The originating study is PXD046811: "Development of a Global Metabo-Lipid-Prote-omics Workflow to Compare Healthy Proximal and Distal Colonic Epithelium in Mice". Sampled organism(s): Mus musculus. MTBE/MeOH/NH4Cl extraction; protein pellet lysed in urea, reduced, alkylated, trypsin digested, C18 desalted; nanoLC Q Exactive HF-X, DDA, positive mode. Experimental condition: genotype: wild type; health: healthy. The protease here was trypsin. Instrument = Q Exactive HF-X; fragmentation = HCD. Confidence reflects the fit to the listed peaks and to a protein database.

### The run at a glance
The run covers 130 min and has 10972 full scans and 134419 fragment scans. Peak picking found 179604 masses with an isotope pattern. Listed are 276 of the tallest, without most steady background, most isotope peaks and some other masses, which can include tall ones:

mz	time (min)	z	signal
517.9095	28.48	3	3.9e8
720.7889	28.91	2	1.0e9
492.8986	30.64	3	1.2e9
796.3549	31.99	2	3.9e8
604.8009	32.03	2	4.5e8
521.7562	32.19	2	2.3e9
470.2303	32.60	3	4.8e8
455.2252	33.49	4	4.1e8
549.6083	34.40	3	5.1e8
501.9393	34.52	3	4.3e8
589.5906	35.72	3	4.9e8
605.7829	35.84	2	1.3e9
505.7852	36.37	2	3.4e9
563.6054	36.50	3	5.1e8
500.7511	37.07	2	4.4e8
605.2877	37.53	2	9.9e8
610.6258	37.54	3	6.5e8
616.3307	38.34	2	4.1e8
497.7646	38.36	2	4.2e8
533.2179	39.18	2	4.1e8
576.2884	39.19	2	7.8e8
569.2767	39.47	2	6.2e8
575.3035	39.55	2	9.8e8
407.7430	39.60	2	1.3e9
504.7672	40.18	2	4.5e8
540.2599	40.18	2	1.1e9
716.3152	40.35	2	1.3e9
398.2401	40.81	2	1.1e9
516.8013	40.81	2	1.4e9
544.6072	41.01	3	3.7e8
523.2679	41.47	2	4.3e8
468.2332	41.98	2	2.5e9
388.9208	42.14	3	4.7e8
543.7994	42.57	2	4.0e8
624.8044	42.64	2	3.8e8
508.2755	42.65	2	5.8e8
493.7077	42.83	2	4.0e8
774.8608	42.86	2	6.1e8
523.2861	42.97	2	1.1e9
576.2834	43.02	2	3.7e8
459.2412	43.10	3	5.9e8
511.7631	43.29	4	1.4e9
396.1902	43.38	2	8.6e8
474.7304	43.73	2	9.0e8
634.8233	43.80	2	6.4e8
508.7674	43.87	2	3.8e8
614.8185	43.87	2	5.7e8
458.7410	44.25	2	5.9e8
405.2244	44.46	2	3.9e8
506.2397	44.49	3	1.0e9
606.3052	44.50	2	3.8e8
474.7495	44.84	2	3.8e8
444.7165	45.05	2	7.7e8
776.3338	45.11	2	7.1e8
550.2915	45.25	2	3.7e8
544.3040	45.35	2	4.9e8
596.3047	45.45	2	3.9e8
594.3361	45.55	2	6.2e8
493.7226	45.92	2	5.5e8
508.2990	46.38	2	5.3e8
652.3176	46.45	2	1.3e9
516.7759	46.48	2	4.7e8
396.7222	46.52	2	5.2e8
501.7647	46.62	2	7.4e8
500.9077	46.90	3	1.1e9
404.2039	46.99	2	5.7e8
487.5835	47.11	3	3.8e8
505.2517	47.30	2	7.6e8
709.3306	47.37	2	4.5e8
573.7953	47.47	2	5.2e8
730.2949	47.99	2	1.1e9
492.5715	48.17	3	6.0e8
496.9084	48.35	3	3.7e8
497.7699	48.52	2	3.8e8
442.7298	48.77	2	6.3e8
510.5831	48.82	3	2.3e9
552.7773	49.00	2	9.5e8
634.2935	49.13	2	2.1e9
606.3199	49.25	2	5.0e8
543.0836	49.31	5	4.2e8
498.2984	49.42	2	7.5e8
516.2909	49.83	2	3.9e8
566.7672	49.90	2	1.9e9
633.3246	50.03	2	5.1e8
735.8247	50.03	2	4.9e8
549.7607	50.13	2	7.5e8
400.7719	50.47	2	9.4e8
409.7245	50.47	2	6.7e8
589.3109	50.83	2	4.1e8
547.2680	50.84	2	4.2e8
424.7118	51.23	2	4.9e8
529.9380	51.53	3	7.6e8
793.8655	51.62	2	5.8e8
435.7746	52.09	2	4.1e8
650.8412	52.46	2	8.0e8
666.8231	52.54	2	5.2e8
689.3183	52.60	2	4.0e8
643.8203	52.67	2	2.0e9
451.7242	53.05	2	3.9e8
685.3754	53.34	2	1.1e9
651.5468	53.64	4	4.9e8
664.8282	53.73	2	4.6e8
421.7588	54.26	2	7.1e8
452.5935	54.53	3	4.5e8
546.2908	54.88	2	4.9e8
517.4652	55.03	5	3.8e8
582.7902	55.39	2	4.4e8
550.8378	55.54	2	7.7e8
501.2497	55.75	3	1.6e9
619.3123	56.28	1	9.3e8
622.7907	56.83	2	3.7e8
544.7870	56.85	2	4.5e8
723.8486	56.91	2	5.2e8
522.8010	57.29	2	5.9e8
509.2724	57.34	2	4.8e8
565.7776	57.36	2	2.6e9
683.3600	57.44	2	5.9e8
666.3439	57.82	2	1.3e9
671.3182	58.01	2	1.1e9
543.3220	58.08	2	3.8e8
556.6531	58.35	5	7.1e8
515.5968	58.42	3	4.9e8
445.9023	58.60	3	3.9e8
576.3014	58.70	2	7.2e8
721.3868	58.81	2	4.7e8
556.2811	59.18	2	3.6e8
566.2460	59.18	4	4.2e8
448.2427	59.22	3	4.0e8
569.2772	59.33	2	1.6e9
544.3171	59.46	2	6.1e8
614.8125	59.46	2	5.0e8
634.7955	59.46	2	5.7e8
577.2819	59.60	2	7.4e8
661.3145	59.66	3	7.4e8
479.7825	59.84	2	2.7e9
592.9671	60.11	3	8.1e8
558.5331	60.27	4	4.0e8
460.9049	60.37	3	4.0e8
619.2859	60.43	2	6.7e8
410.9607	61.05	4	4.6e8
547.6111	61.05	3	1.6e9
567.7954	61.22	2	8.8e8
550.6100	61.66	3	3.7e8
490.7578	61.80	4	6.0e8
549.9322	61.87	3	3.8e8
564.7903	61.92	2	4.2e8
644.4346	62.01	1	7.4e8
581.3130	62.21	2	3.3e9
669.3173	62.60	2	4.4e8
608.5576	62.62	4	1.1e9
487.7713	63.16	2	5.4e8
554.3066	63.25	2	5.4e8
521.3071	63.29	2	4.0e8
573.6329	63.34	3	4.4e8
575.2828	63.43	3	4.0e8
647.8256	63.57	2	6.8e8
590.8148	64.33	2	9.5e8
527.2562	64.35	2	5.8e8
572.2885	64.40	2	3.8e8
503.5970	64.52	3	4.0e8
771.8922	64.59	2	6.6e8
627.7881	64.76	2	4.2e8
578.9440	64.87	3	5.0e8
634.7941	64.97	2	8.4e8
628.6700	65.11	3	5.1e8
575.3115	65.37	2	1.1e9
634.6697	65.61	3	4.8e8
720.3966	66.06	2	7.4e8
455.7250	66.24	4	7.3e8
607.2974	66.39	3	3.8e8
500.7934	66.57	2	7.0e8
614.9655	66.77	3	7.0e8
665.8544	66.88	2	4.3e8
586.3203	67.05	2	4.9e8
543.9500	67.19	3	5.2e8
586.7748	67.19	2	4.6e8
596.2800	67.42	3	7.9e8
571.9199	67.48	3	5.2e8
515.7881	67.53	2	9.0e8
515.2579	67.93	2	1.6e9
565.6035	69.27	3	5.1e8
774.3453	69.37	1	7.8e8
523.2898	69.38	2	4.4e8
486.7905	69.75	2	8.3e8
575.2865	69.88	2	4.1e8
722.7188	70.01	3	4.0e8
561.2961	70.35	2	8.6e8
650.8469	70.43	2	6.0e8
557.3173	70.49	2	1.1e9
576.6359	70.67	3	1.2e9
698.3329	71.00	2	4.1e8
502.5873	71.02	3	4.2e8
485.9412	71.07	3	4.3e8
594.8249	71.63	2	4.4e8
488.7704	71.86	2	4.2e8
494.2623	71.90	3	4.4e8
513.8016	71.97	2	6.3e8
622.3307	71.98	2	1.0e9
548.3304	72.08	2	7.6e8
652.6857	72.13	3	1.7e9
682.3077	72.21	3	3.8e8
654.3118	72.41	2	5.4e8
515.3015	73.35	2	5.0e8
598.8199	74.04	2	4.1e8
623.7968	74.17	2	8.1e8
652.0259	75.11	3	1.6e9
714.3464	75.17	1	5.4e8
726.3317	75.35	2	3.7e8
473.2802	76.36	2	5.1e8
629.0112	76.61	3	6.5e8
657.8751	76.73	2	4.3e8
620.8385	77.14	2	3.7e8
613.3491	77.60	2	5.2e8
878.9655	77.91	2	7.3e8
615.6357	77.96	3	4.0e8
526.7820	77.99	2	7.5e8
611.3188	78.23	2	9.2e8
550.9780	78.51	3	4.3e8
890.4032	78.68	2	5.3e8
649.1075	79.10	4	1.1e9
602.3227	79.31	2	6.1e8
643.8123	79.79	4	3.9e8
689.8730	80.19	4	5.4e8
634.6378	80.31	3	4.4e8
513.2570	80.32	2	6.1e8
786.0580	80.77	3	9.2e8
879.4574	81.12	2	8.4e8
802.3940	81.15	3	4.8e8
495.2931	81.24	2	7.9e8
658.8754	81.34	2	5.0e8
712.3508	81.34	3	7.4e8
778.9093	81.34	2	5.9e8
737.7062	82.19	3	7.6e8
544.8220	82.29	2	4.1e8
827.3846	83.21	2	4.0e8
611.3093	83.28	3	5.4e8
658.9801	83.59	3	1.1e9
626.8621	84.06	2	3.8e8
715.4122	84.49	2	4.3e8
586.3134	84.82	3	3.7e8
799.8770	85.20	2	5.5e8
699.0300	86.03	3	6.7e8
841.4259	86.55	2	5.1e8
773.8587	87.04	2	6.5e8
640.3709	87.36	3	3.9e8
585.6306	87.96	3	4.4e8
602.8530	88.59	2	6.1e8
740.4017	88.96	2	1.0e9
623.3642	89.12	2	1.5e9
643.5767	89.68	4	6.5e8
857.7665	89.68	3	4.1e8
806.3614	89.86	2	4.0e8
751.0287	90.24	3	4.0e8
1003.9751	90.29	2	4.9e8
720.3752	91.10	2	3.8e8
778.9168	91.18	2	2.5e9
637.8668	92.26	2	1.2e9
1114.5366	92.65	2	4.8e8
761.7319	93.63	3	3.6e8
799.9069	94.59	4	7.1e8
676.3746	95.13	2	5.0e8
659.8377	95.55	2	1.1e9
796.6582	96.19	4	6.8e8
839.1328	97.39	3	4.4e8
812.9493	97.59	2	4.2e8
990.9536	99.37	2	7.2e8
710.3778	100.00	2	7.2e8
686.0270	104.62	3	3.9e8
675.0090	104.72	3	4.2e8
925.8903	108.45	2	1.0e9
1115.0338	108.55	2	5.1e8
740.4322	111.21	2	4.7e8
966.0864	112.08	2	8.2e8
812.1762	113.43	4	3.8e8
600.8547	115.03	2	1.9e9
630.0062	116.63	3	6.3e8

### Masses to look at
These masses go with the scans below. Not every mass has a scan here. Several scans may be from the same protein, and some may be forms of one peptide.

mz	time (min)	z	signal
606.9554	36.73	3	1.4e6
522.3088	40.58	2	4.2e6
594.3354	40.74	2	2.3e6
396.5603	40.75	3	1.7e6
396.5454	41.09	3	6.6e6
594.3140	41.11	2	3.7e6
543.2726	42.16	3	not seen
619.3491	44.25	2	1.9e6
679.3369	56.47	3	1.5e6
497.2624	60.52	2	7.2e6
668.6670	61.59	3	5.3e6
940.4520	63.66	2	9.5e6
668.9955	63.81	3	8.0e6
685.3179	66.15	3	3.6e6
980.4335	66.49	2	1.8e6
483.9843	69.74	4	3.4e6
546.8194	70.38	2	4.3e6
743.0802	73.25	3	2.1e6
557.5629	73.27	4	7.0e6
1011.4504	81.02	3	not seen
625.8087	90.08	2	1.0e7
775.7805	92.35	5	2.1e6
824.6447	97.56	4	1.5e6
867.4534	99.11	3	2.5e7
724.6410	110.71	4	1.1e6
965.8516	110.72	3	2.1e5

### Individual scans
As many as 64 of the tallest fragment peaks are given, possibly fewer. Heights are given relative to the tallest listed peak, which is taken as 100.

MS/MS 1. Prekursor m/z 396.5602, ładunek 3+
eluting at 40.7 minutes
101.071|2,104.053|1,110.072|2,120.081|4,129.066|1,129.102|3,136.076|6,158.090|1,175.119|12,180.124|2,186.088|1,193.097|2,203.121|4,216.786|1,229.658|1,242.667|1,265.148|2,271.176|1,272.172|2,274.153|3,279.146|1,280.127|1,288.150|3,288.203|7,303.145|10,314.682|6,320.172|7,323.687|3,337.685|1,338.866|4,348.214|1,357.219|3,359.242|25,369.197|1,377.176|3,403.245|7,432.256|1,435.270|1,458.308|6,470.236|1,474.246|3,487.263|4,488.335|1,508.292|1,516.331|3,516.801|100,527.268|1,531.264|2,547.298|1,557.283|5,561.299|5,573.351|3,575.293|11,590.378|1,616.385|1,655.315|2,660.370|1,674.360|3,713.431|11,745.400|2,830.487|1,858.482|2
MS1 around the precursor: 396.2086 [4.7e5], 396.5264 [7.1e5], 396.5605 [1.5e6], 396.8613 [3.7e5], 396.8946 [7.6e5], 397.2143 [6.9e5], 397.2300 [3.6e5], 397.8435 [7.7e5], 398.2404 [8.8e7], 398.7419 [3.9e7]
Explained peaks: {"y1 +R": 175.119, "y2 +P": 272.172, "y4 +QS": 487.263, "b3 +RVF": 403.245, "b4 +L": 516.331, "b5 +G": 573.351, "y1-NH3": 158.090, "y4-NH3": 470.236, "y6-NH3": 655.315, "b2-NH3 2+": 120.081, "a4": 488.335, "Imm-Q": 101.071}
Call: RVFLGQQSPR - probable, 90%
Source protein: Mitotic interactor and substrate of PLK1 (Misp, Q9D279)

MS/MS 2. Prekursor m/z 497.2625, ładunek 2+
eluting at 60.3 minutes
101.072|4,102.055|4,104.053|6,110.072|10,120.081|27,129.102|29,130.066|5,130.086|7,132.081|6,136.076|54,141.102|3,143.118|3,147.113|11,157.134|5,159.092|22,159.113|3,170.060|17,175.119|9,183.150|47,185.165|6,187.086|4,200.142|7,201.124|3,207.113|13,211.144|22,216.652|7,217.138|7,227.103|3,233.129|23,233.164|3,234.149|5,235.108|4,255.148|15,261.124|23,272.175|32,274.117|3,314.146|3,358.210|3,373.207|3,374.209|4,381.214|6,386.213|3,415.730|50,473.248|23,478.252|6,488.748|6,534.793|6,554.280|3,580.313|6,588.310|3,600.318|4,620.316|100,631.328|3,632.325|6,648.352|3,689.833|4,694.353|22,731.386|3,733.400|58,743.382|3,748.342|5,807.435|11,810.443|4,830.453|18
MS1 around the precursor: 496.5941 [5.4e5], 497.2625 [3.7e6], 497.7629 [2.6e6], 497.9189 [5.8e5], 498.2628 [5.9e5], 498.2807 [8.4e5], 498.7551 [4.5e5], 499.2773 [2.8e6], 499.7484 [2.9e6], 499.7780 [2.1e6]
Explained peaks: {"y1 +R": 175.119, "y2 +P": 272.175, "y3 +N": 386.213, "y4 +S": 473.248, "y5 +F": 620.316, "y6 +I": 733.400, "y7 +P": 830.453, "y7 2+": 415.730, "b2 +YP": 261.124, "b3 +I": 374.209, "y2-NH3": 255.148, "a2": 233.129, "precursor-NH3 2+": 488.748, "int PI-CO": 183.150, "int FS-CO": 207.113, "int PI": 211.144, "int FS": 235.108, "int PIF": 358.210, "Imm-F": 120.081, "Imm-Y": 136.076}
Call: YPIFSNPR - confident, 99%
Source protein: Mitotic interactor and substrate of PLK1 (Misp, Q9D279)

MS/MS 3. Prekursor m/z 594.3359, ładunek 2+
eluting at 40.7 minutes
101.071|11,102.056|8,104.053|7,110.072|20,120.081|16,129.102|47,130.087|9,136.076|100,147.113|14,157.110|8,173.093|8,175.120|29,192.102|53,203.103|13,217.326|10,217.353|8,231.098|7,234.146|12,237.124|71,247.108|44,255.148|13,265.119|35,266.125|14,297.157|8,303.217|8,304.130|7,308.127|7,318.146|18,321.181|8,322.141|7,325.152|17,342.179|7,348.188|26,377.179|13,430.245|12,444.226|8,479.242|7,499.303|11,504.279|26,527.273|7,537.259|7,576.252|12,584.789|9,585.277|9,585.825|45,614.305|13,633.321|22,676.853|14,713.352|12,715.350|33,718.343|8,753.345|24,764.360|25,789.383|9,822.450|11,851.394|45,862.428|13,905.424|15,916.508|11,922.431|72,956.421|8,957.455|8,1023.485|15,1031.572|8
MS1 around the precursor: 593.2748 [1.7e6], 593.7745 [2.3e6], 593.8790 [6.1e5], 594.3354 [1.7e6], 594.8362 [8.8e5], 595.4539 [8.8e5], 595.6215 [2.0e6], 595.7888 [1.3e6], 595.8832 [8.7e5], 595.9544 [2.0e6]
Explained peaks: {"y1 +R": 175.120, "y9": 1031.572, "b8": 916.508, "y1-H2O": 157.110, "y2-NH3": 255.148, "y3-NH3": 342.179, "b4-NH3": 499.303, "precursor-NH3 2+": 585.825, "Imm-Q": 101.071, "Imm-F": 120.081}
Call: RVFLGQQSPR - probable, 90%
Source protein: Mitotic interactor and substrate of PLK1 (Misp, Q9D279)

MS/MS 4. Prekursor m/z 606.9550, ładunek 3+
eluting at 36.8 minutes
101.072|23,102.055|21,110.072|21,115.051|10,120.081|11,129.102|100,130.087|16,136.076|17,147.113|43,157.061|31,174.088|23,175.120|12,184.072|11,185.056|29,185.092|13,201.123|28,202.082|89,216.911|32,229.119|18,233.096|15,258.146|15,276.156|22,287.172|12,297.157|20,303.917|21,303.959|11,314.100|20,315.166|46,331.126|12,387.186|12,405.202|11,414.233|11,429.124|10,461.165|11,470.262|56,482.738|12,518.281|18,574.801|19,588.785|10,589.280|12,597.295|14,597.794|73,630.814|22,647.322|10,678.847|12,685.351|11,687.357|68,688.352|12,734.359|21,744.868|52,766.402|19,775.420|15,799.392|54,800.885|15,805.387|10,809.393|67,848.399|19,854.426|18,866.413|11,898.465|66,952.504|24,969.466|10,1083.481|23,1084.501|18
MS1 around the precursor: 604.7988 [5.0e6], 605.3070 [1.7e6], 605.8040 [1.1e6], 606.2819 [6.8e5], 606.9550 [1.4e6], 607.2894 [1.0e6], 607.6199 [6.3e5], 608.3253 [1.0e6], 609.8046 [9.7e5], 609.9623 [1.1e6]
Explained peaks: {"y1 +K": 147.113, "y2 +E": 276.156, "y3 +E": 405.202, "y4 +L": 518.281, "y5 +E": 647.322, "y6 +S": 734.359, "y7 +N": 848.399, "y10 2+ +RQQ": 630.814, "y11 2+ +L": 687.357, "y12 2+ +D": 744.868, "y13 2+ +E": 809.393, "y14 2+ +N": 866.413, "b2 +SN": 202.082, "b3 +E": 331.126, "y1-H2O": 129.102, "y1-NH3": 130.087, "y2-H2O": 258.146, "y3-H2O": 387.186, "y5-H2O 2+": 315.166, "y11-NH3 2+": 678.847, "y13-NH3 2+": 800.885, "b2-H2O": 184.072, "b2-NH3": 185.056, "b3-NH3": 314.100, "b4-NH3": 429.124, "a2": 174.088, "int DL-CO": 201.123, "int DL": 229.119, "Imm-Q": 101.072, "Imm-E": 102.055}
Call: SNEDLRQQNSELEEK - confident, 99%
Source protein: Golgin subfamily A member 2 (Golga2, Q921M4)

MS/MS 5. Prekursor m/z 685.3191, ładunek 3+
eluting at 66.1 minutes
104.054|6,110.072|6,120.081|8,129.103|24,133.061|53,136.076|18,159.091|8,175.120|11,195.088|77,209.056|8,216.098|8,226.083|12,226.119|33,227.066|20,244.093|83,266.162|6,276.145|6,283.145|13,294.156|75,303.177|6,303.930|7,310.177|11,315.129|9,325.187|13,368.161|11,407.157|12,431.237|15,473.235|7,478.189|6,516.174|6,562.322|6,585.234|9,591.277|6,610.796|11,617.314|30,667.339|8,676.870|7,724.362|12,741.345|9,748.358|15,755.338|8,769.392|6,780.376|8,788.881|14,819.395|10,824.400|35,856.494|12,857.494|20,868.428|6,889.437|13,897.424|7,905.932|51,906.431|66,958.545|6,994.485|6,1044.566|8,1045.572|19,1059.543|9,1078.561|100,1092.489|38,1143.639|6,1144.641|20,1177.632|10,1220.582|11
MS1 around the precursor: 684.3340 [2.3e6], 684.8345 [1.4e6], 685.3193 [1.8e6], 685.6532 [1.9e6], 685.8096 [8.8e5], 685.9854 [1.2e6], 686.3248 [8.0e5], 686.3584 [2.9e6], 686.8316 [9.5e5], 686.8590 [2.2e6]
Explained peaks: {"y1 +R": 175.120, "y2 +Q": 303.177, "y3 +Q": 431.237, "y4 +W": 617.314, "y5 +M": 748.358, "y6 +A": 819.395, "y7 +S": 906.431, "y9 +GE": 1092.489, "y10 +K": 1220.582, "y10 2+": 610.796, "y11 2+ +L": 667.339, "y12 2+ +N": 724.362, "y13 2+ +E": 788.881, "y14 2+ +A": 824.400, "y15 2+ +Y": 905.932, "b2 +DQ": 244.093, "b3 +Y": 407.157, "b4 +A": 478.189, "y15-NH3 2+": 897.424, "b2-H2O": 226.083, "b2-NH3": 227.066, "a2": 216.098, "int AEN": 315.129, "Imm-M": 104.054, "Imm-Y": 136.076, "Imm-W": 159.091}
Call: DQYAENLKGESAMWQQR - confident, 99%
Source protein: Golgin subfamily A member 2 (Golga2, Q921M4)

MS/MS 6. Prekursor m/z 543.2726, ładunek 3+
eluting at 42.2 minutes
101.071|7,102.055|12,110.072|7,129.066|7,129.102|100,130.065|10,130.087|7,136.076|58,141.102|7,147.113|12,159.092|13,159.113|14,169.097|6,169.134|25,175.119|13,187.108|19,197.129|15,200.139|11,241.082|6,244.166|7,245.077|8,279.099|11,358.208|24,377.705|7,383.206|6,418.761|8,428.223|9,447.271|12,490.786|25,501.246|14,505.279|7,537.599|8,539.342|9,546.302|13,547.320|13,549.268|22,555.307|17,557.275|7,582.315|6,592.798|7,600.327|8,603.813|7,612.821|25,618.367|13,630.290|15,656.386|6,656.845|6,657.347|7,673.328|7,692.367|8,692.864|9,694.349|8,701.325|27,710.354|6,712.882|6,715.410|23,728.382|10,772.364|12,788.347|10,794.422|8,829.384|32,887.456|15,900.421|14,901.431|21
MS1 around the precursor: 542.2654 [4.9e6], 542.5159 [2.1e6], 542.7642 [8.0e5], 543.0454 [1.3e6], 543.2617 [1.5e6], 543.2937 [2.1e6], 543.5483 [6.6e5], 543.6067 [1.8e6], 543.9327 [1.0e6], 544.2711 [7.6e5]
Explained peaks: {"y1 +R": 175.119, "y3 +YY": 501.246, "y4 +E": 630.290, "y5 +A": 701.325, "y6 +A": 772.364, "y7 +G": 829.384, "y8 +A": 900.421, "b4": 600.327, "b5 +Q": 728.382, "b4-H2O": 582.315, "precursor-NH3 3+": 537.599, "Imm-Q": 101.071, "Imm-E": 102.055, "Imm-Y": 136.076, "Imm-W": 159.092}
Call: RKWEQAGAAEYYR - confident, 99%
Source protein: H-2 class I histocompatibility antigen, Q10 alpha chain (H2-Q10, P01898) (or a close relative)

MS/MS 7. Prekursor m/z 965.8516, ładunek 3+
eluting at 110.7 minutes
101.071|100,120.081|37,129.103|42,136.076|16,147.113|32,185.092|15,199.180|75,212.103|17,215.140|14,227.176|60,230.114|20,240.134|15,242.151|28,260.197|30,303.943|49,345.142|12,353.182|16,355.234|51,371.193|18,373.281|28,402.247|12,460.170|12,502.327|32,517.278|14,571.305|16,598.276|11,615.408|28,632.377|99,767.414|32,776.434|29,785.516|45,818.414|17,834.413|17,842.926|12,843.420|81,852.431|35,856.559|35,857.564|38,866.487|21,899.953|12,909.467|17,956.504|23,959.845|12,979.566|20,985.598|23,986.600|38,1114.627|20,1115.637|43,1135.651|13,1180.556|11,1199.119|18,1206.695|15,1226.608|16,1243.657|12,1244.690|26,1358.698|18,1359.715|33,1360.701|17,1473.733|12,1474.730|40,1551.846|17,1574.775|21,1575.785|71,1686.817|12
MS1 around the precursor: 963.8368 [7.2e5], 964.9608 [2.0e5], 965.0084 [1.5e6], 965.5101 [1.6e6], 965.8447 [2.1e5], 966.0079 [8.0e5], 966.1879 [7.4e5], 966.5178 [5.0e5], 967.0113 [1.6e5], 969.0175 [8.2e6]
Explained peaks: {"y3 +NLR": 402.247, "y4 +D": 517.278, "y6 +HI": 767.414, "y7 +V": 866.487, "y8 +L": 979.566, "y10 +GV": 1135.651, "y11 +A": 1206.695, "y14 +PTF": 1551.846, "y14 2+": 776.434, "y22 2+": 1199.119, "b3 +ELQ": 371.193, "b17 2+": 909.467, "b3-H2O": 353.182, "b11-NH3": 1226.608, "a2": 215.140, "precursor-H2O 3+": 959.845, "Imm-Q": 101.071, "Imm-F": 120.081}
Call: ELQKPDGFQSLTPTFAGVLVHIDNLR - probable, 90%
Source protein: GDH/6PGL endoplasmic bifunctional protein (H6pd, Q8CFX1)
Looks chimeric with: LLQTDDEEEAGLLELLK/2 at m/z 965.01, with y1 147.113, b2 227.176, y2 260.197, b3 355.234, y3 373.281, b5 571.305, y5 615.408, y7 785.516, y9 985.598, y10 1114.627, y12 1358.698, y13 1473.733, y14 1574.775

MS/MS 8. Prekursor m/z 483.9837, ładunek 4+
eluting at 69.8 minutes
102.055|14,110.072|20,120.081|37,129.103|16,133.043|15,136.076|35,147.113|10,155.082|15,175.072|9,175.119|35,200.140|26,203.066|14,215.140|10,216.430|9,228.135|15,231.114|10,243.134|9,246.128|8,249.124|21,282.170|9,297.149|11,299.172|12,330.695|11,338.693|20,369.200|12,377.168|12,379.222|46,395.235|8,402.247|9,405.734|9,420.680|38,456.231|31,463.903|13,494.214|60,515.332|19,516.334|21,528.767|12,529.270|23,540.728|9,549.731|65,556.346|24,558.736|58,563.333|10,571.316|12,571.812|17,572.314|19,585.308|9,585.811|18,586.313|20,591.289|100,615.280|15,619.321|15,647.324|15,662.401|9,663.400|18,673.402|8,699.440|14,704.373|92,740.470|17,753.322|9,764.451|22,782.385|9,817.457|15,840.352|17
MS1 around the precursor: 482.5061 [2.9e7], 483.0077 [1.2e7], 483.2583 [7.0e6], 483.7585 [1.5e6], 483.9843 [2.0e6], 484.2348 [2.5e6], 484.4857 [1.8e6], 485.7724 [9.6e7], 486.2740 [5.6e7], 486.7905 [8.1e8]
Explained peaks: {"y1 +R": 175.119, "y3 +GH": 369.200, "y4 +S": 456.231, "y5 2+ +H": 297.149, "y6 +C(cam)": 753.322, "y6 2+": 377.168, "y7 +S": 840.352, "y7 2+": 420.680, "y8 2+ +F": 494.214, "y9 2+ +E": 558.736, "y10 2+ +L": 615.280, "b5": 591.289, "b6 +L": 704.373, "b7 +L": 817.457, "y9-H2O 2+": 549.731, "int LE-CO": 215.140, "int LE": 243.134, "Imm-E": 102.055, "Imm-H": 110.072, "Imm-F": 120.081, "Imm-C(cam)": 133.043, "Imm-Y": 136.076}
Call: YRVGDLLEFSC(cam)HSGHR - confident, 99%
Source protein: Complement factor H (Cfh, P06909)

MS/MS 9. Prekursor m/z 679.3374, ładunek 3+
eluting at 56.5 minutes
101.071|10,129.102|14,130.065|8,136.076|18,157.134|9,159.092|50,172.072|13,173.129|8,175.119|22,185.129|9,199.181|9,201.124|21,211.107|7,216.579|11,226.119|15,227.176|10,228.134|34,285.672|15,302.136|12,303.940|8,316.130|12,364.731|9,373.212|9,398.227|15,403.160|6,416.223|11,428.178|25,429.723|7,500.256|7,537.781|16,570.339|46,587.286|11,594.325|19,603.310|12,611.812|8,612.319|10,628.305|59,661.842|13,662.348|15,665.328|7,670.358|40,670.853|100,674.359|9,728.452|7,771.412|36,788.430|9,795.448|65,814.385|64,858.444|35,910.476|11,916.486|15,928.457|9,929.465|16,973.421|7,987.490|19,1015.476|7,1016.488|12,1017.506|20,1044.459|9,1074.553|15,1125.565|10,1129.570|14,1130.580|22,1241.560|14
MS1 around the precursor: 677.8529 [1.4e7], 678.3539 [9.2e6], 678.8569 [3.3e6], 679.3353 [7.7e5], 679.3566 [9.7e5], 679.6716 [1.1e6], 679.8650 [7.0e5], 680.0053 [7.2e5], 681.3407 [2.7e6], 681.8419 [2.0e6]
Explained peaks: {"y1 +R": 175.119, "y5": 570.339, "y5 2+": 285.672, "y7 +PQ": 795.448, "y7 2+": 398.227, "y8 +D": 910.476, "y10 +SQ": 1125.565, "y11 2+ +P": 611.812, "b4": 416.223, "b6 +PD": 628.305, "b7 +W": 814.385, "b11": 1241.560, "int PSQD": 428.178, "Imm-Q": 101.071, "Imm-W": 159.092}
Call: RASTPDWPSQDPQPGLQR - probable, 90%
Source protein: Mitotic interactor and substrate of PLK1 (Misp, Q9D279)

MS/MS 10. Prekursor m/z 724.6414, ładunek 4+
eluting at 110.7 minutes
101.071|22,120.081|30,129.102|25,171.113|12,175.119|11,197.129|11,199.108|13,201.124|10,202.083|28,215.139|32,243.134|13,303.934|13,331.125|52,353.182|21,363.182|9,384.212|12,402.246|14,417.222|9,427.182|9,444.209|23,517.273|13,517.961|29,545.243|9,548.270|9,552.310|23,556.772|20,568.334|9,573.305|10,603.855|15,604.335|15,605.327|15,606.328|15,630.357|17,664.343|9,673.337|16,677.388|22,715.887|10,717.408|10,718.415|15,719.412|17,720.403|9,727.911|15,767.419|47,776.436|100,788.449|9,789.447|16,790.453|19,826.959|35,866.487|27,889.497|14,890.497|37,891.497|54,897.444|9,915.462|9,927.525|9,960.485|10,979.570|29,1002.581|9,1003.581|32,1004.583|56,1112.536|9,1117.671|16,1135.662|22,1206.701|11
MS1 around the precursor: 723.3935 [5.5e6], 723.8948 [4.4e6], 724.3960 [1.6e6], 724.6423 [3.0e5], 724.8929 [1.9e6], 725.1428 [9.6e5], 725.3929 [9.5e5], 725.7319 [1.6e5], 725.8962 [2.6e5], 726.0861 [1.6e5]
The same neutral mass as scan 7, in a different charge state and at about the same time. The peaks in common include that scan's y3, y4, y6, y7, y8, y10, y11 and y14 2+.
Explained peaks: {"y1 +R": 175.119, "y3 +NL": 402.246, "y4 +D": 517.273, "y5 +I": 630.357, "y6 +H": 767.419, "y6 2+": 384.212, "y7 +V": 866.487, "y8 +L": 979.570, "y10 +GV": 1135.662, "y10 2+": 568.334, "y11 +A": 1206.701, "y11 2+": 603.855, "y12 2+ +F": 677.388, "y13 2+ +T": 727.911, "y14 2+ +P": 776.436, "y14 3+": 517.961, "y15 2+ +T": 826.959, "b2 +EL": 243.134, "b8": 915.462, "b3-H2O": 353.182, "b8-H2O": 897.444, "b10-H2O": 1112.536, "b10-H2O 2+": 556.772, "a2": 215.139, "int TP-CO": 171.113, "int TP": 199.108, "int SL": 201.124, "int PTFAGV": 573.305, "Imm-Q": 101.071, "Imm-F": 120.081}
Call: ELQKPDGFQSLTPTFAGVLVHIDNLR - confident, 99%
Source protein: GDH/6PGL endoplasmic bifunctional protein (H6pd, Q8CFX1)

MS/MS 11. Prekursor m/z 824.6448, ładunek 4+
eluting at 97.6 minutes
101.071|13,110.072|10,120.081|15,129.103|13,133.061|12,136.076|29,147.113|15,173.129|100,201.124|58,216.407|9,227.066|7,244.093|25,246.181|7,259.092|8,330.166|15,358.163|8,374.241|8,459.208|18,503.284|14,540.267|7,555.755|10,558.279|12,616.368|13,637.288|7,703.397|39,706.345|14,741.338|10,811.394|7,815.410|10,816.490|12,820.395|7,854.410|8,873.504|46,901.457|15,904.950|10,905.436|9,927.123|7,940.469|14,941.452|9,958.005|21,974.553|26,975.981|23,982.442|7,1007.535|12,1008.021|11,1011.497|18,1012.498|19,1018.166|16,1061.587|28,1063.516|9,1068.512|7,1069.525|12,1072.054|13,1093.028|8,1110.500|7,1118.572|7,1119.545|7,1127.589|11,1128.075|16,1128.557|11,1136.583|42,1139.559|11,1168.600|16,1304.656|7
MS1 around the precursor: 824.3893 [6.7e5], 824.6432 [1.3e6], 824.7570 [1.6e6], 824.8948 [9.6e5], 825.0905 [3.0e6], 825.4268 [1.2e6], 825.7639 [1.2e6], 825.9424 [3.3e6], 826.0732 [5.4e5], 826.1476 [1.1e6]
Explained peaks: {"y1 +K": 147.113, "y9": 1068.512, "y10 +A": 1139.559, "y15 2+": 904.950, "y16 2+ +A": 940.469, "y17 2+ +A": 975.981, "y18 2+ +A": 1011.497, "y19 2+ +Y": 1093.028, "b2 +DQ": 244.093, "b8": 982.442, "b9 +Q": 1110.500, "b9 2+": 555.755, "b10 2+ +Y": 637.288, "y1-H2O": 129.103, "b2-NH3": 227.066, "Imm-Q": 101.071, "Imm-H": 110.072, "Imm-Y": 136.076, "y9 isotope": 1069.525}
Call: DQC(cam)LSHLQQYAAAYQQHLAAYEQLTSEK as its M+1 isotope - probable, 90%
Source protein: Golgin subfamily A member 2 (Golga2, Q921M4)

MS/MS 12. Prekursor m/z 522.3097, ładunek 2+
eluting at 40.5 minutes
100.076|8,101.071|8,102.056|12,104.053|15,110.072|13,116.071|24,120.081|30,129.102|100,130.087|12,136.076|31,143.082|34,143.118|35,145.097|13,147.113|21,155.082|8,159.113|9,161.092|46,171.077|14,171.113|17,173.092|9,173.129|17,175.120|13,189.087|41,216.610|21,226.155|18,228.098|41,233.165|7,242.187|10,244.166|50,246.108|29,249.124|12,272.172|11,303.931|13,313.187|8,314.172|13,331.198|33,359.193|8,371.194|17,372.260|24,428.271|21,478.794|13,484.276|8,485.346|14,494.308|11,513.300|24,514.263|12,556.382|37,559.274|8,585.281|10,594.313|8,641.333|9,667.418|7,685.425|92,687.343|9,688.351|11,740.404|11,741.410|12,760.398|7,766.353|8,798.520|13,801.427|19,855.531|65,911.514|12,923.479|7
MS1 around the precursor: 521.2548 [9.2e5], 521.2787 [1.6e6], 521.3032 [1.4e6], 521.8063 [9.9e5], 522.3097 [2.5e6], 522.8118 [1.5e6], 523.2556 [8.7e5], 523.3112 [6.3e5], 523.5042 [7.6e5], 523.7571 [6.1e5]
Explained peaks: {"y1 +K": 147.113, "y2 +P": 244.166, "y3 +K": 372.260, "y4 +I": 485.346, "y5 +A": 556.382, "y6 +E": 685.425, "y8 +GI": 855.531, "y8 2+": 428.271, "y9 2+ +T": 478.794, "b2 +ST": 189.087, "b3 +G": 246.108, "b4 +I": 359.193, "b6 +EA": 559.274, "y1-H2O": 129.102, "y1-NH3": 130.087, "y2-H2O": 226.155, "y6-H2O": 667.418, "b2-H2O": 171.077, "b3-H2O": 228.098, "a2": 161.092, "a4": 331.198, "precursor-H2O 2+": 513.300, "int GI-CO": 143.118, "int GI": 171.113, "int IK": 242.187, "int IEA": 314.172, "int GIEA": 371.194, "Imm-E": 102.056}
Call: STGIEAIKPK - confident, 99%
Source protein: Complement factor H (Cfh, P06909)

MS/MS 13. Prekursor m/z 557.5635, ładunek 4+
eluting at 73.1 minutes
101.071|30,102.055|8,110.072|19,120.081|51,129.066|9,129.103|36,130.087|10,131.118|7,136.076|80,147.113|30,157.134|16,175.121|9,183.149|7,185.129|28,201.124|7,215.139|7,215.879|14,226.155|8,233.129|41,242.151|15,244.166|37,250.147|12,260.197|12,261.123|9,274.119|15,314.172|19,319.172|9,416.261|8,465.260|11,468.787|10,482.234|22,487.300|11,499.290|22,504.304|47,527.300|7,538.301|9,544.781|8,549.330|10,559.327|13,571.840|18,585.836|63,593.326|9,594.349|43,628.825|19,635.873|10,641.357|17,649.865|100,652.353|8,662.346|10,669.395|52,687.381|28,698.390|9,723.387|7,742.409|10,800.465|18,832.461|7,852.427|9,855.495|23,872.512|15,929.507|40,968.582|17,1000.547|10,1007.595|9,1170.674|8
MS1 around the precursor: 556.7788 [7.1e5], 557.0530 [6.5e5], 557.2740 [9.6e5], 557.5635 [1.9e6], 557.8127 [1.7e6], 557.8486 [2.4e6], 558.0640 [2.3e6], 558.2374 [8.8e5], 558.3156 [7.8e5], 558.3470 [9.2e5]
Explained peaks: {"y1 +K": 147.113, "y2 +P": 244.166, "y5 +PGT": 499.290, "y5 2+": 250.147, "y7 +LG": 669.395, "y8 +Y": 832.461, "y9 +P": 929.507, "y9 2+": 465.260, "y18 2+": 1000.547, "b8 2+": 468.787, "b9 +A": 1007.595, "b9 2+": 504.304, "b10 +Y": 1170.674, "b10 2+": 585.836, "b11 2+ +Q": 649.865, "b12 2+ +P": 698.390, "y1-H2O": 129.103, "y1-NH3": 130.087, "y2-H2O": 226.155, "y6-H2O": 538.301, "b11-NH3 2+": 641.357, "int PY-CO": 233.129, "int PY": 261.123, "Imm-Q": 101.071, "Imm-Y": 136.076}
Call: KVNRIPLDAYQPYLGPGTPK - confident, 99%
Source protein: Mitotic interactor and substrate of PLK1 (Misp, Q9D279)
Looks chimeric with: LAELEAALQR/2 at m/z 557.32, with y1 175.121, b2 185.129, b3 314.172, y3 416.261, y4 487.300, y6 687.381, y7 800.465

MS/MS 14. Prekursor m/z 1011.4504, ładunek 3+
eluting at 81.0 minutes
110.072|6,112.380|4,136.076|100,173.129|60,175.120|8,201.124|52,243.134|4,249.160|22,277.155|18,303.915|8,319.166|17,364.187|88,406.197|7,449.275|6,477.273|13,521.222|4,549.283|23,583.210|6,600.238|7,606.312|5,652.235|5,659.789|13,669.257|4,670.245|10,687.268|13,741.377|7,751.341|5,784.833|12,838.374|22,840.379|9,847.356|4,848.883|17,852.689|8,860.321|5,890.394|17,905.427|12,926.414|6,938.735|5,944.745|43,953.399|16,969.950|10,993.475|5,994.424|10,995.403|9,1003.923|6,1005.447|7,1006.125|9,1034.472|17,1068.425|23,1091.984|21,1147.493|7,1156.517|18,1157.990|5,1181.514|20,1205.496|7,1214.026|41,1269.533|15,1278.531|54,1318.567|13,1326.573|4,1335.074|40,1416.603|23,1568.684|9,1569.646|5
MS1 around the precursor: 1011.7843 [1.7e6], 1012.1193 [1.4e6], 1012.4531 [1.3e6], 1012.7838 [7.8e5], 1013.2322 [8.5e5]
Explained peaks: {"y1 +R": 175.120, "y4 +TLC(cam)": 549.283, "y6 +SD": 751.341, "y7 +S": 838.374, "y8 +D": 953.399, "y9 +D": 1068.425, "y10 +L": 1181.514, "y11 +H": 1318.567, "y11 2+": 659.789, "y13 +SY": 1568.684, "y13 2+": 784.833, "y14 2+ +K": 848.883, "y15 2+ +I": 905.427, "y16 2+ +E": 969.950, "y17 2+ +E": 1034.472, "y18 2+ +D": 1091.984, "y19 2+ +E": 1156.517, "y20 2+ +D": 1214.026, "y21 2+ +E": 1278.531, "y22 2+ +L": 1335.074, "y22 3+": 890.394, "y23 2+ +Y": 1416.603, "y23 3+": 944.745, "b2 +SL": 201.124, "b3 +Y": 364.187, "b4 +L": 477.273, "b5 +E": 606.312, "b15 2+": 926.414, "y14-NH3 2+": 840.379, "y19-H2O 2+": 1147.493, "y21-H2O 2+": 1269.533, "y22-NH3 2+": 1326.573, "b10-H2O": 1205.496, "a2": 173.129, "a4": 449.275, "precursor-H2O 3+": 1005.447, "int LE": 243.134, "int LY-CO": 249.160, "int LY": 277.155, "int YLE": 406.197, "int YLED": 521.222, "Imm-H": 110.072, "Imm-Y": 136.076}
Call: SLYLEDEDEEIKSYHLDDSSDTLC(cam)R - confident, 99%
Source protein: Mitotic interactor and substrate of PLK1 (Misp, Q9D279)

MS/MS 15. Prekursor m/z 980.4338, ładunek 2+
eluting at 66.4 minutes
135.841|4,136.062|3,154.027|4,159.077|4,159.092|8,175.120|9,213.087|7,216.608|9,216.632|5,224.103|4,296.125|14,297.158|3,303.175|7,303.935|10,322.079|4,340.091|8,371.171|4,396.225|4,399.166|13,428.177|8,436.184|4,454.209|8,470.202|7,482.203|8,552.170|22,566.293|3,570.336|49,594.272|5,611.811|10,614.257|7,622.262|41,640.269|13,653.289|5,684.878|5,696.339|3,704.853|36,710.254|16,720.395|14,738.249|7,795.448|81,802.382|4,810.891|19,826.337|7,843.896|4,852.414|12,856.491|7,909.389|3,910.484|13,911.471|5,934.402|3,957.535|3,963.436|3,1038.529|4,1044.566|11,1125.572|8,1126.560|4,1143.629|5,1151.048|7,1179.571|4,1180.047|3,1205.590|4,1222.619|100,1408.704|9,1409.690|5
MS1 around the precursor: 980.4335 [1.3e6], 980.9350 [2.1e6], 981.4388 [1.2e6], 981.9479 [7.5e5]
Compared with scan 9, the neutral mass is about 76.14 Da lighter. The peaks in common include scan 9's y1, y5, y7, y8, y10 and y11 2+. Moved by the same mass: scan 9's b4 to 340.091 (b3 here), b6 to 552.170 (b5 here), b7 to 738.249 (b6 here).
Explained peaks: {"y1 +R": 175.120, "y2 +Q": 303.175, "y5 +PGL": 570.336, "y7 +PQ": 795.448, "y8 +D": 910.484, "y9 +Q": 1038.529, "y10 +S": 1125.572, "y11 +P": 1222.619, "y11 2+": 611.811, "y12 +W": 1408.704, "y12 2+": 704.853, "y14 2+ +PD": 810.891, "b2 +AS": 159.077, "b3 +T(ph)": 340.091, "b5 +PD": 552.170, "b6 +W": 738.249, "y11-NH3": 1205.590, "y12-NH3 2+": 696.339, "y14-NH3 2+": 802.382, "y15-H3PO4 2+": 852.414, "b3-H2O": 322.079, "b6-H3PO4": 640.269, "a6": 710.254, "int PD": 213.087, "int WPS": 371.171, "int QPGL": 396.225, "int PDW": 399.166, "int PSQD": 428.177, "int PSQDPQ": 653.289, "Imm-W": 159.092}
Call: AST(ph)PDWPSQDPQPGLQR - confident, 98%
Source protein: Mitotic interactor and substrate of PLK1 (Misp, Q9D279)

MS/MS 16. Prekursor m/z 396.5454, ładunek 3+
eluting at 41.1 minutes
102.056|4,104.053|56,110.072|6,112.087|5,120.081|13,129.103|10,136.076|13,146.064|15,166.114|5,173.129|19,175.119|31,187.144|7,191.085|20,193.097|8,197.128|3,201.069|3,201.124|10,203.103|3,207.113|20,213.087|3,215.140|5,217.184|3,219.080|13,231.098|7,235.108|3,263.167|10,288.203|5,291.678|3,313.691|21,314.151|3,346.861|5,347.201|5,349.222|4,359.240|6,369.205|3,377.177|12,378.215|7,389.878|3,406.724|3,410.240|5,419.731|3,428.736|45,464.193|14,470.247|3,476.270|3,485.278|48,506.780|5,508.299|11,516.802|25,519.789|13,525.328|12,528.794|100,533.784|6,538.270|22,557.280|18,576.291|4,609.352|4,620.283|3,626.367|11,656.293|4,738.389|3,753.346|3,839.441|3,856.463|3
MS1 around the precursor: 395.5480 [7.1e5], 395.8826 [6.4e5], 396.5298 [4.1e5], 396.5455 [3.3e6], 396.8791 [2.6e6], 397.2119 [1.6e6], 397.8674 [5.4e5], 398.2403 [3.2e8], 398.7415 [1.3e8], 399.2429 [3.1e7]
Explained peaks: {"y1 +R": 175.119, "y2 2+ +R": 166.114, "y4 +PP": 525.328, "y4 2+": 263.167, "y5 2+ +T": 313.691, "y6 2+ +E": 378.215, "y7 +T": 856.463, "y7 2+": 428.736, "y8 2+ +L": 485.278, "y9 2+ +S": 528.794, "b2 +MS": 219.080, "y4-NH3": 508.299, "y5-NH3": 609.352, "y6-NH3": 738.389, "y6-H2O 2+": 369.205, "y7-NH3": 839.441, "y7-H2O 2+": 419.731, "y8-H2O 2+": 476.270, "y9-H2O 2+": 519.789, "b2-H2O": 201.069, "b3-H2O": 314.151, "a2": 191.085, "int SL-CO": 173.129, "int LT-CO": 187.144, "int LT-H2O": 197.128, "int SL": 201.124, "int TE-CO": 203.103, "int TE-H2O": 213.087, "int LT": 215.140, "int TE": 231.098, "Imm-E": 102.056, "Imm-M": 104.053, "Imm-R-NH3": 112.087}
Call: MSLTETPPRR - confident, 99%
Source protein: Mitotic interactor and substrate of PLK1 (Misp, Q9D279)

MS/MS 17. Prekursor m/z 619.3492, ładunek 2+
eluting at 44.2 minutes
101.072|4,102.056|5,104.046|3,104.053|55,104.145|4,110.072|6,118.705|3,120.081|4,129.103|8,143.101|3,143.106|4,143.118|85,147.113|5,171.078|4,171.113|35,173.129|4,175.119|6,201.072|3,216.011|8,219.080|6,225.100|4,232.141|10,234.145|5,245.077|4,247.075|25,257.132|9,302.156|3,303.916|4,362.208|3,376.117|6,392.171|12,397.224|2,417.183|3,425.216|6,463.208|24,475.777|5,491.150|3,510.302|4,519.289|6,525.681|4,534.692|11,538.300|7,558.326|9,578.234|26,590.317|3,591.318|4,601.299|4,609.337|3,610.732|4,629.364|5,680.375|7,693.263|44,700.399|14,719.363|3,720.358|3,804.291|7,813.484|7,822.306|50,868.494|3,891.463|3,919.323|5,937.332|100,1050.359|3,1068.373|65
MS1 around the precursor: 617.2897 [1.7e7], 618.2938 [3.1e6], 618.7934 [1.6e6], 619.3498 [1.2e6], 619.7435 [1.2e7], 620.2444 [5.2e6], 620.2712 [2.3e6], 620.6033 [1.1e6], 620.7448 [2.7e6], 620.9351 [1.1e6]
Explained peaks: {"y1 +K": 147.113, "y2 +S": 234.145, "y3 +Q": 362.208, "y5 +PV": 558.326, "y6 +A": 629.364, "y7 +A": 700.399, "y8 +L": 813.484, "y9 2+ +H": 475.777, "y10 2+ +S": 519.289, "b4": 425.216, "b5 +L": 538.300, "b6 +A": 609.337, "b7 +A": 680.375, "y1-H2O": 129.103, "a2": 173.129, "a4": 397.224, "a5": 510.302, "Imm-Q": 101.072, "Imm-H": 110.072}
Call: SLSHLAAPVQSK - probable, 90%
Source protein: Golgin subfamily A member 2 (Golga2, Q921M4)
Looks chimeric with: GIMDEDDAC(cam)GR/2 at m/z 619.74, with b2 171.113, y1 175.119, y2 232.141, b3 302.156, y3 392.171, b4 417.183, y4 463.208, y5 578.234, y6 693.263, y7 822.306, y8 937.332, y9 1068.373

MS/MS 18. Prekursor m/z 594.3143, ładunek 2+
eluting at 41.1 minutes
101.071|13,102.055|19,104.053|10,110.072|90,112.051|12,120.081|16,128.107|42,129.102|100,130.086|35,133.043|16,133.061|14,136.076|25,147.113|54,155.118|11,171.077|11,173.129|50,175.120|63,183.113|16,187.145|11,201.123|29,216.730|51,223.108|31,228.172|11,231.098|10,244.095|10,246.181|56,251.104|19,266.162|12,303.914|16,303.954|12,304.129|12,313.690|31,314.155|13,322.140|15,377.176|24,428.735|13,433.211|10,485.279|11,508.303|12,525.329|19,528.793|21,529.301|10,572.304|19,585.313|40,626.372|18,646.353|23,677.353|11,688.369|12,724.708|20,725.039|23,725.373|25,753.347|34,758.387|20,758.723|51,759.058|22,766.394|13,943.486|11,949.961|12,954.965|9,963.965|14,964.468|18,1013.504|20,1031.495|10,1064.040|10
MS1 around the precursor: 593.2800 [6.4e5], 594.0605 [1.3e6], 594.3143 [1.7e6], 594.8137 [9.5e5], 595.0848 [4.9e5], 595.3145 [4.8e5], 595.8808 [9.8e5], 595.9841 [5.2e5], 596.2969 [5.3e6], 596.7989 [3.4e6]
Same neutral mass as scan 16, at another charge and at about the same time. The peaks in common include that scan's y1, y4, y5 2+, y7 2+, y8 2+ and y9 2+.
Explained peaks: {"y1 +R": 175.120, "y4 +PPR": 525.329, "y5 +T": 626.372, "y5 2+": 313.690, "y7 2+ +TE": 428.735, "y8 2+ +L": 485.279, "y9 2+ +S": 528.793, "b4": 433.211, "b9": 1013.504, "y4-NH3": 508.303, "b3-H2O": 314.155, "precursor-H2O 2+": 585.313, "Imm-E": 102.055, "Imm-M": 104.053}
Call: MSLTETPPRR - confident, 99%
Source protein: Mitotic interactor and substrate of PLK1 (Misp, Q9D279)

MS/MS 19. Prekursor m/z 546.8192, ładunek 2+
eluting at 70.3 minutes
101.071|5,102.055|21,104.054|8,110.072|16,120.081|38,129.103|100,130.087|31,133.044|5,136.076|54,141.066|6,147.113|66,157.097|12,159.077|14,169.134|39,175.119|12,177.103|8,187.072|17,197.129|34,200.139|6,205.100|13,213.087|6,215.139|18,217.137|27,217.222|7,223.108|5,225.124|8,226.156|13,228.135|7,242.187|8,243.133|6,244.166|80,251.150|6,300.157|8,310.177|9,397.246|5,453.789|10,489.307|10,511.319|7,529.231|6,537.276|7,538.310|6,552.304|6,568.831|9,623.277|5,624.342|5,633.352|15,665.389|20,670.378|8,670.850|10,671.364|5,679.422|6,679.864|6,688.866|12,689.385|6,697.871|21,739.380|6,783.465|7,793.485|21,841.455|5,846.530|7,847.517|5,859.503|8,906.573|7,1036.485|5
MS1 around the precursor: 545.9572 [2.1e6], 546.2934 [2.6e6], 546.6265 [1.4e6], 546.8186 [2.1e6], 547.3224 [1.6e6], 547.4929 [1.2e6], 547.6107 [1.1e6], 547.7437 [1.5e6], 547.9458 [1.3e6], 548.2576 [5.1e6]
Explained peaks: {"y1 +K": 147.113, "y2 +Y": 310.177, "y4 +EL": 552.304, "y5 +L": 665.389, "y6 +K": 793.485, "y6 2+": 397.246, "y7 +L": 906.573, "y7 2+": 453.789, "y8 2+ +A": 489.307, "b2 +DA": 187.072, "b3 +L": 300.157, "b6 +KLE": 670.378, "b7 +L": 783.465, "y1-H2O": 129.103, "y1-NH3": 130.087, "a2": 159.077, "precursor-NH3 2+": 538.310, "Imm-E": 102.055, "Imm-Y": 136.076}
Call: DALKLELYK - confident, 99%
Source protein: Golgin subfamily A member 2 (Golga2, Q921M4)

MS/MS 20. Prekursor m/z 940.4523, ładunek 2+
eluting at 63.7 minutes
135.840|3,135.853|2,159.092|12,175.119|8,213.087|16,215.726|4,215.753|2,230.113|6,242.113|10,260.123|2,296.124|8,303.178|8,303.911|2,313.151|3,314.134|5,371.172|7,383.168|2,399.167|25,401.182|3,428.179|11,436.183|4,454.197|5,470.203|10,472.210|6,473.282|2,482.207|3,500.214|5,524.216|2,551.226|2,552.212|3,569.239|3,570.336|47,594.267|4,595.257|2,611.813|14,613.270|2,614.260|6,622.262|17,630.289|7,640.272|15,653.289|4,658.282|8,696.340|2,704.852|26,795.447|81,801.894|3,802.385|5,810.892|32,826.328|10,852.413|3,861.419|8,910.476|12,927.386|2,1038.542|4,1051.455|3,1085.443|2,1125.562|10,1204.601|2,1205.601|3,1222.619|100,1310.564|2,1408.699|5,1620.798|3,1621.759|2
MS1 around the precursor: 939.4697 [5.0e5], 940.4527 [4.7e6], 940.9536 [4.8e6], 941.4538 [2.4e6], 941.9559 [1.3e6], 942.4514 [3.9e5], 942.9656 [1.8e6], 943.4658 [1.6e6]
Compared with scan 15, the neutral mass is about 79.96 Da lighter. Shared peaks include scan 15's y8, y9, y10, y11, y11 2+, y12, y12 2+ and y14 2+. Shifted by that mass: scan 15's b3 to 260.123, b5 to 472.210, b6 to 658.282.
Explained peaks: {"y1 +R": 175.119, "y2 +Q": 303.178, "y4 +GL": 473.282, "y5 +P": 570.336, "y7 +PQ": 795.447, "y8 +D": 910.476, "y9 +Q": 1038.542, "y10 +S": 1125.562, "y11 +P": 1222.619, "y11 2+": 611.813, "y12 +W": 1408.699, "y12 2+": 704.852, "y14 2+ +PD": 810.892, "y15 2+ +T": 861.419, "b3 +AST": 260.123, "b5 +PD": 472.210, "b6 +W": 658.282, "b10": 1085.443, "b12 +PQ": 1310.564, "y11-H2O": 1204.601, "y11-NH3": 1205.601, "y12-NH3 2+": 696.340, "y14-H2O 2+": 801.894, "y14-NH3 2+": 802.385, "y15-H2O 2+": 852.413, "b3-H2O": 242.113, "b5-H2O": 454.197, "b6-H2O": 640.272, "a6": 630.289, "int PD": 213.087, "int TPD-H2O": 296.124, "int PSQ": 313.151, "int TPD": 314.134, "int WPS": 371.172, "int PDW": 399.167, "int PSQD": 428.179, "int TPDW": 500.214, "int PSQDPQ": 653.289, "Imm-W": 159.092}
Call: ASTPDWPSQDPQPGLQR - confident, 99%
Source protein: Mitotic interactor and substrate of PLK1 (Misp, Q9D279)

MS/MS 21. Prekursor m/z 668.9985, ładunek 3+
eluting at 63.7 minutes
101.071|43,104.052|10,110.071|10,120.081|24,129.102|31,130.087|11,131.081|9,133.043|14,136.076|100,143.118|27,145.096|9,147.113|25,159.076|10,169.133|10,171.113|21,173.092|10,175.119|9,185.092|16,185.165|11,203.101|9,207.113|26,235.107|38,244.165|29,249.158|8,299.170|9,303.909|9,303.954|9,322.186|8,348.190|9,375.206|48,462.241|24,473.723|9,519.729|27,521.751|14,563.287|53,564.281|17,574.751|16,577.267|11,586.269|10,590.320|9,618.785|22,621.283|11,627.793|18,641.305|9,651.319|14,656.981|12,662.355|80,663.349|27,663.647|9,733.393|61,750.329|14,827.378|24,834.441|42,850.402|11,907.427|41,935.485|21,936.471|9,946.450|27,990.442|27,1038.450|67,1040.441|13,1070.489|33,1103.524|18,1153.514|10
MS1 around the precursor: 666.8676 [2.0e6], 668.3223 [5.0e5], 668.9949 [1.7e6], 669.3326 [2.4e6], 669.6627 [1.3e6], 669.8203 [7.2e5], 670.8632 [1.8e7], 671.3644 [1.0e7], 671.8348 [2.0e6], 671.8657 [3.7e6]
Explained peaks: {"y1 +K": 147.113, "y3 +PM": 375.206, "y4 +S": 462.241, "y5 +T": 563.287, "y6 +V": 662.355, "y7 +A": 733.393, "y8 +T": 834.441, "y9 +T": 935.485, "b2 +AS": 159.076, "b9": 850.402, "b10 +G": 907.427, "b11 +Y": 1070.489, "b12 2+ +T": 586.269, "y1-H2O": 129.102, "y1-NH3": 130.087, "b12-H2O": 1153.514, "b12-H2O 2+": 577.267, "b13-H2O 2+": 627.793, "a2": 131.081, "int AV-CO": 143.118, "int TA-CO": 145.096, "int AV": 171.113, "int TA": 173.092, "int SP": 185.092, "int TT": 203.101, "int HLA": 322.186, "Imm-M": 104.052, "Imm-H": 110.071, "Imm-Y": 136.076}
Call: ASTGPHLAN(deam)GYTTAVTSPMK - probable, 90%
Source protein: Mitotic interactor and substrate of PLK1 (Misp, Q9D279)

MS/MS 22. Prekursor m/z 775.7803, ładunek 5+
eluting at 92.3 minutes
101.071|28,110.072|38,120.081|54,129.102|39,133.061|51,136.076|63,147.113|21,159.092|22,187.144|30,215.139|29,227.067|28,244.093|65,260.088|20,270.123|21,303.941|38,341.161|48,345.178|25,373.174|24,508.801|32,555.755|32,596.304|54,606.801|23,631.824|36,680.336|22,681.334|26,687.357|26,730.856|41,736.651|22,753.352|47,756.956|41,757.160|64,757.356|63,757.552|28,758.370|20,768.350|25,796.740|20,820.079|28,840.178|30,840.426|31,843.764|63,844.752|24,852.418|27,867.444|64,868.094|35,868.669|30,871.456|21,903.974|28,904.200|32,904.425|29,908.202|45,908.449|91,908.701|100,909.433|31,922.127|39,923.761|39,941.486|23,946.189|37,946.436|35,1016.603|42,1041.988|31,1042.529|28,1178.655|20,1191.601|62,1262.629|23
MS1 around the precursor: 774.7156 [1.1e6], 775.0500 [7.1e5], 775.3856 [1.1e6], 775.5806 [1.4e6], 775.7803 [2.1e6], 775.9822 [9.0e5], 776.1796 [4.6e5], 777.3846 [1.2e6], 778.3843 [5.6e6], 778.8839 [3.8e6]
Explained peaks: {"y1 +K": 147.113, "y21 3+": 820.079, "y22 3+ +A": 843.764, "y23 3+ +A": 867.444, "b2 +DQ": 244.093, "b9 2+": 555.755, "y1-H2O": 129.102, "b2-NH3": 227.067, "Imm-Q": 101.071, "Imm-H": 110.072, "Imm-Y": 136.076}
Call: DQC(cam)LSHLQQYAAAYQQHLAAYEQLTSEKEAIHK as its M+2 isotope - possible, 50%
Source protein: Golgin subfamily A member 2 (Golga2, Q921M4), if the peptide is right

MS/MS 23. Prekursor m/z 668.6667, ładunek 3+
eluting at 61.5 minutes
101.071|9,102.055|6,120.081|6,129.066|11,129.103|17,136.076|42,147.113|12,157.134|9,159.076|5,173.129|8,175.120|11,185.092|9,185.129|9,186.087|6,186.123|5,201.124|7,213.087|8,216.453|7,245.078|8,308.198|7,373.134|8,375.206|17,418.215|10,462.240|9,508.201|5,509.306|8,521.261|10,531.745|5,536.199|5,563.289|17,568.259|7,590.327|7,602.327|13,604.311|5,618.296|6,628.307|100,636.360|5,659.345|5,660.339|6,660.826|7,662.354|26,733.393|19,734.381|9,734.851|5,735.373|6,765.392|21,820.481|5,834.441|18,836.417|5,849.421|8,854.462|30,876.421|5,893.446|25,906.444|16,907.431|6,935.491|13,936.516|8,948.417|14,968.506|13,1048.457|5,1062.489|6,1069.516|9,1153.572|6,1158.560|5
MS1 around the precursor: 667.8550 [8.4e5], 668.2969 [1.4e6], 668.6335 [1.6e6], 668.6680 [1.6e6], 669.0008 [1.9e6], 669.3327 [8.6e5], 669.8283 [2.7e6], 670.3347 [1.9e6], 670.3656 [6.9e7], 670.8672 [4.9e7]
Compared with scan 21, the neutral mass is about 1.00 Da lighter. Recurring here: scan 21's y1, y3, y4, y5, y6, y7, y8 and y9. Moved by the same mass: scan 21's b9 to 849.421, b10 to 906.444, b11 to 1069.516.
Explained peaks: {"y1 +K": 147.113, "y3 +PM": 375.206, "y4 +S": 462.240, "y5 +T": 563.289, "y6 +V": 662.354, "y7 +A": 733.393, "y8 +T": 834.441, "y9 +T": 935.491, "b2 +AS": 159.076, "b8": 735.373, "b9 +N": 849.421, "b10 +G": 906.444, "b11 +Y": 1069.516, "y1-H2O": 129.103, "Imm-Y": 136.076}
Call: ASTGPHLANGYTTAVTSPMK - confident, 99%
Source protein: Mitotic interactor and substrate of PLK1 (Misp, Q9D279)
Looks chimeric with: GAEDYPDPPLPHSYSSDR/3 at m/z 668.30, with b2 129.066, y1 175.120, b4 373.134, b5 536.199, y8 948.417, y10 1158.560

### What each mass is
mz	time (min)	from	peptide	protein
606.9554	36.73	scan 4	SNEDLRQQNSELEEK	Golga2
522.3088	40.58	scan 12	STGIEAIKPK	Cfh
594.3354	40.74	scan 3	RVFLGQQSPR	Misp
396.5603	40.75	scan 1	RVFLGQQSPR	Misp
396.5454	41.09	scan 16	MSLTETPPRR	Misp
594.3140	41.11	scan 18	MSLTETPPRR	Misp
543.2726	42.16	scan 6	RKWEQAGAAEYYR	H2-Q10 (or a close relative)
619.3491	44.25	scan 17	SLSHLAAPVQSK	Golga2
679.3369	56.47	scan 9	RASTPDWPSQDPQPGLQR	Misp
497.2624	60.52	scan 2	YPIFSNPR	Misp
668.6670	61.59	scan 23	ASTGPHLANGYTTAVTSPMK	Misp
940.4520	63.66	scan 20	ASTPDWPSQDPQPGLQR	Misp
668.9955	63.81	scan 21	ASTGPHLAN(deam)GYTTAVTSPMK	Misp
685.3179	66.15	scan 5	DQYAENLKGESAMWQQR	Golga2
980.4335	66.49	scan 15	AST(ph)PDWPSQDPQPGLQR	Misp
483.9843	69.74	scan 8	YRVGDLLEFSC(cam)HSGHR	Cfh
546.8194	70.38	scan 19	DALKLELYK	Golga2
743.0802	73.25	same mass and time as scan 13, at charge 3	KVNRIPLDAYQPYLGPGTPK	Misp
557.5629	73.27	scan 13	KVNRIPLDAYQPYLGPGTPK	Misp
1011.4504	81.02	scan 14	SLYLEDEDEEIKSYHLDDSSDTLC(cam)R	Misp
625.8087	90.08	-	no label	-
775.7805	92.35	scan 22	DQC(cam)LSHLQQYAAAYQQHLAAYEQLTSEKEAIHK as its M+2 isotope (uncertain)	Golga2, if the peptide is right
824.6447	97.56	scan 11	DQC(cam)LSHLQQYAAAYQQHLAAYEQLTSEK as its M+1 isotope	Golga2
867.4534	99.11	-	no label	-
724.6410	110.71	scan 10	ELQKPDGFQSLTPTFAGVLVHIDNLR	H6pd
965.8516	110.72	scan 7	ELQKPDGFQSLTPTFAGVLVHIDNLR	H6pd

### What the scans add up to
- Scans 1, 2, 3, 9, 13, 14, 15, 16, 18, 20, 21 and 23: 8 peptides of Mitotic interactor and substrate of PLK1 (Misp, Q9D279). These scans cover residues 7-14, 70-104, 204-223, 303-312, 344-361 and 384-403 of its 648 residues.
- Scans 4, 5, 11, 17 and 19: 5 peptides of Golgin subfamily A member 2 (Golga2, Q921M4). These scans cover residues 294-302, 306-320, 394-410, 613-640 and 764-775 of its 999 residues. Scan 22 may belong here too.
- Scans 8 and 12: 2 peptides of Complement factor H (Cfh, P06909). These scans cover residues 587-602 and 757-766 of its 1234 residues.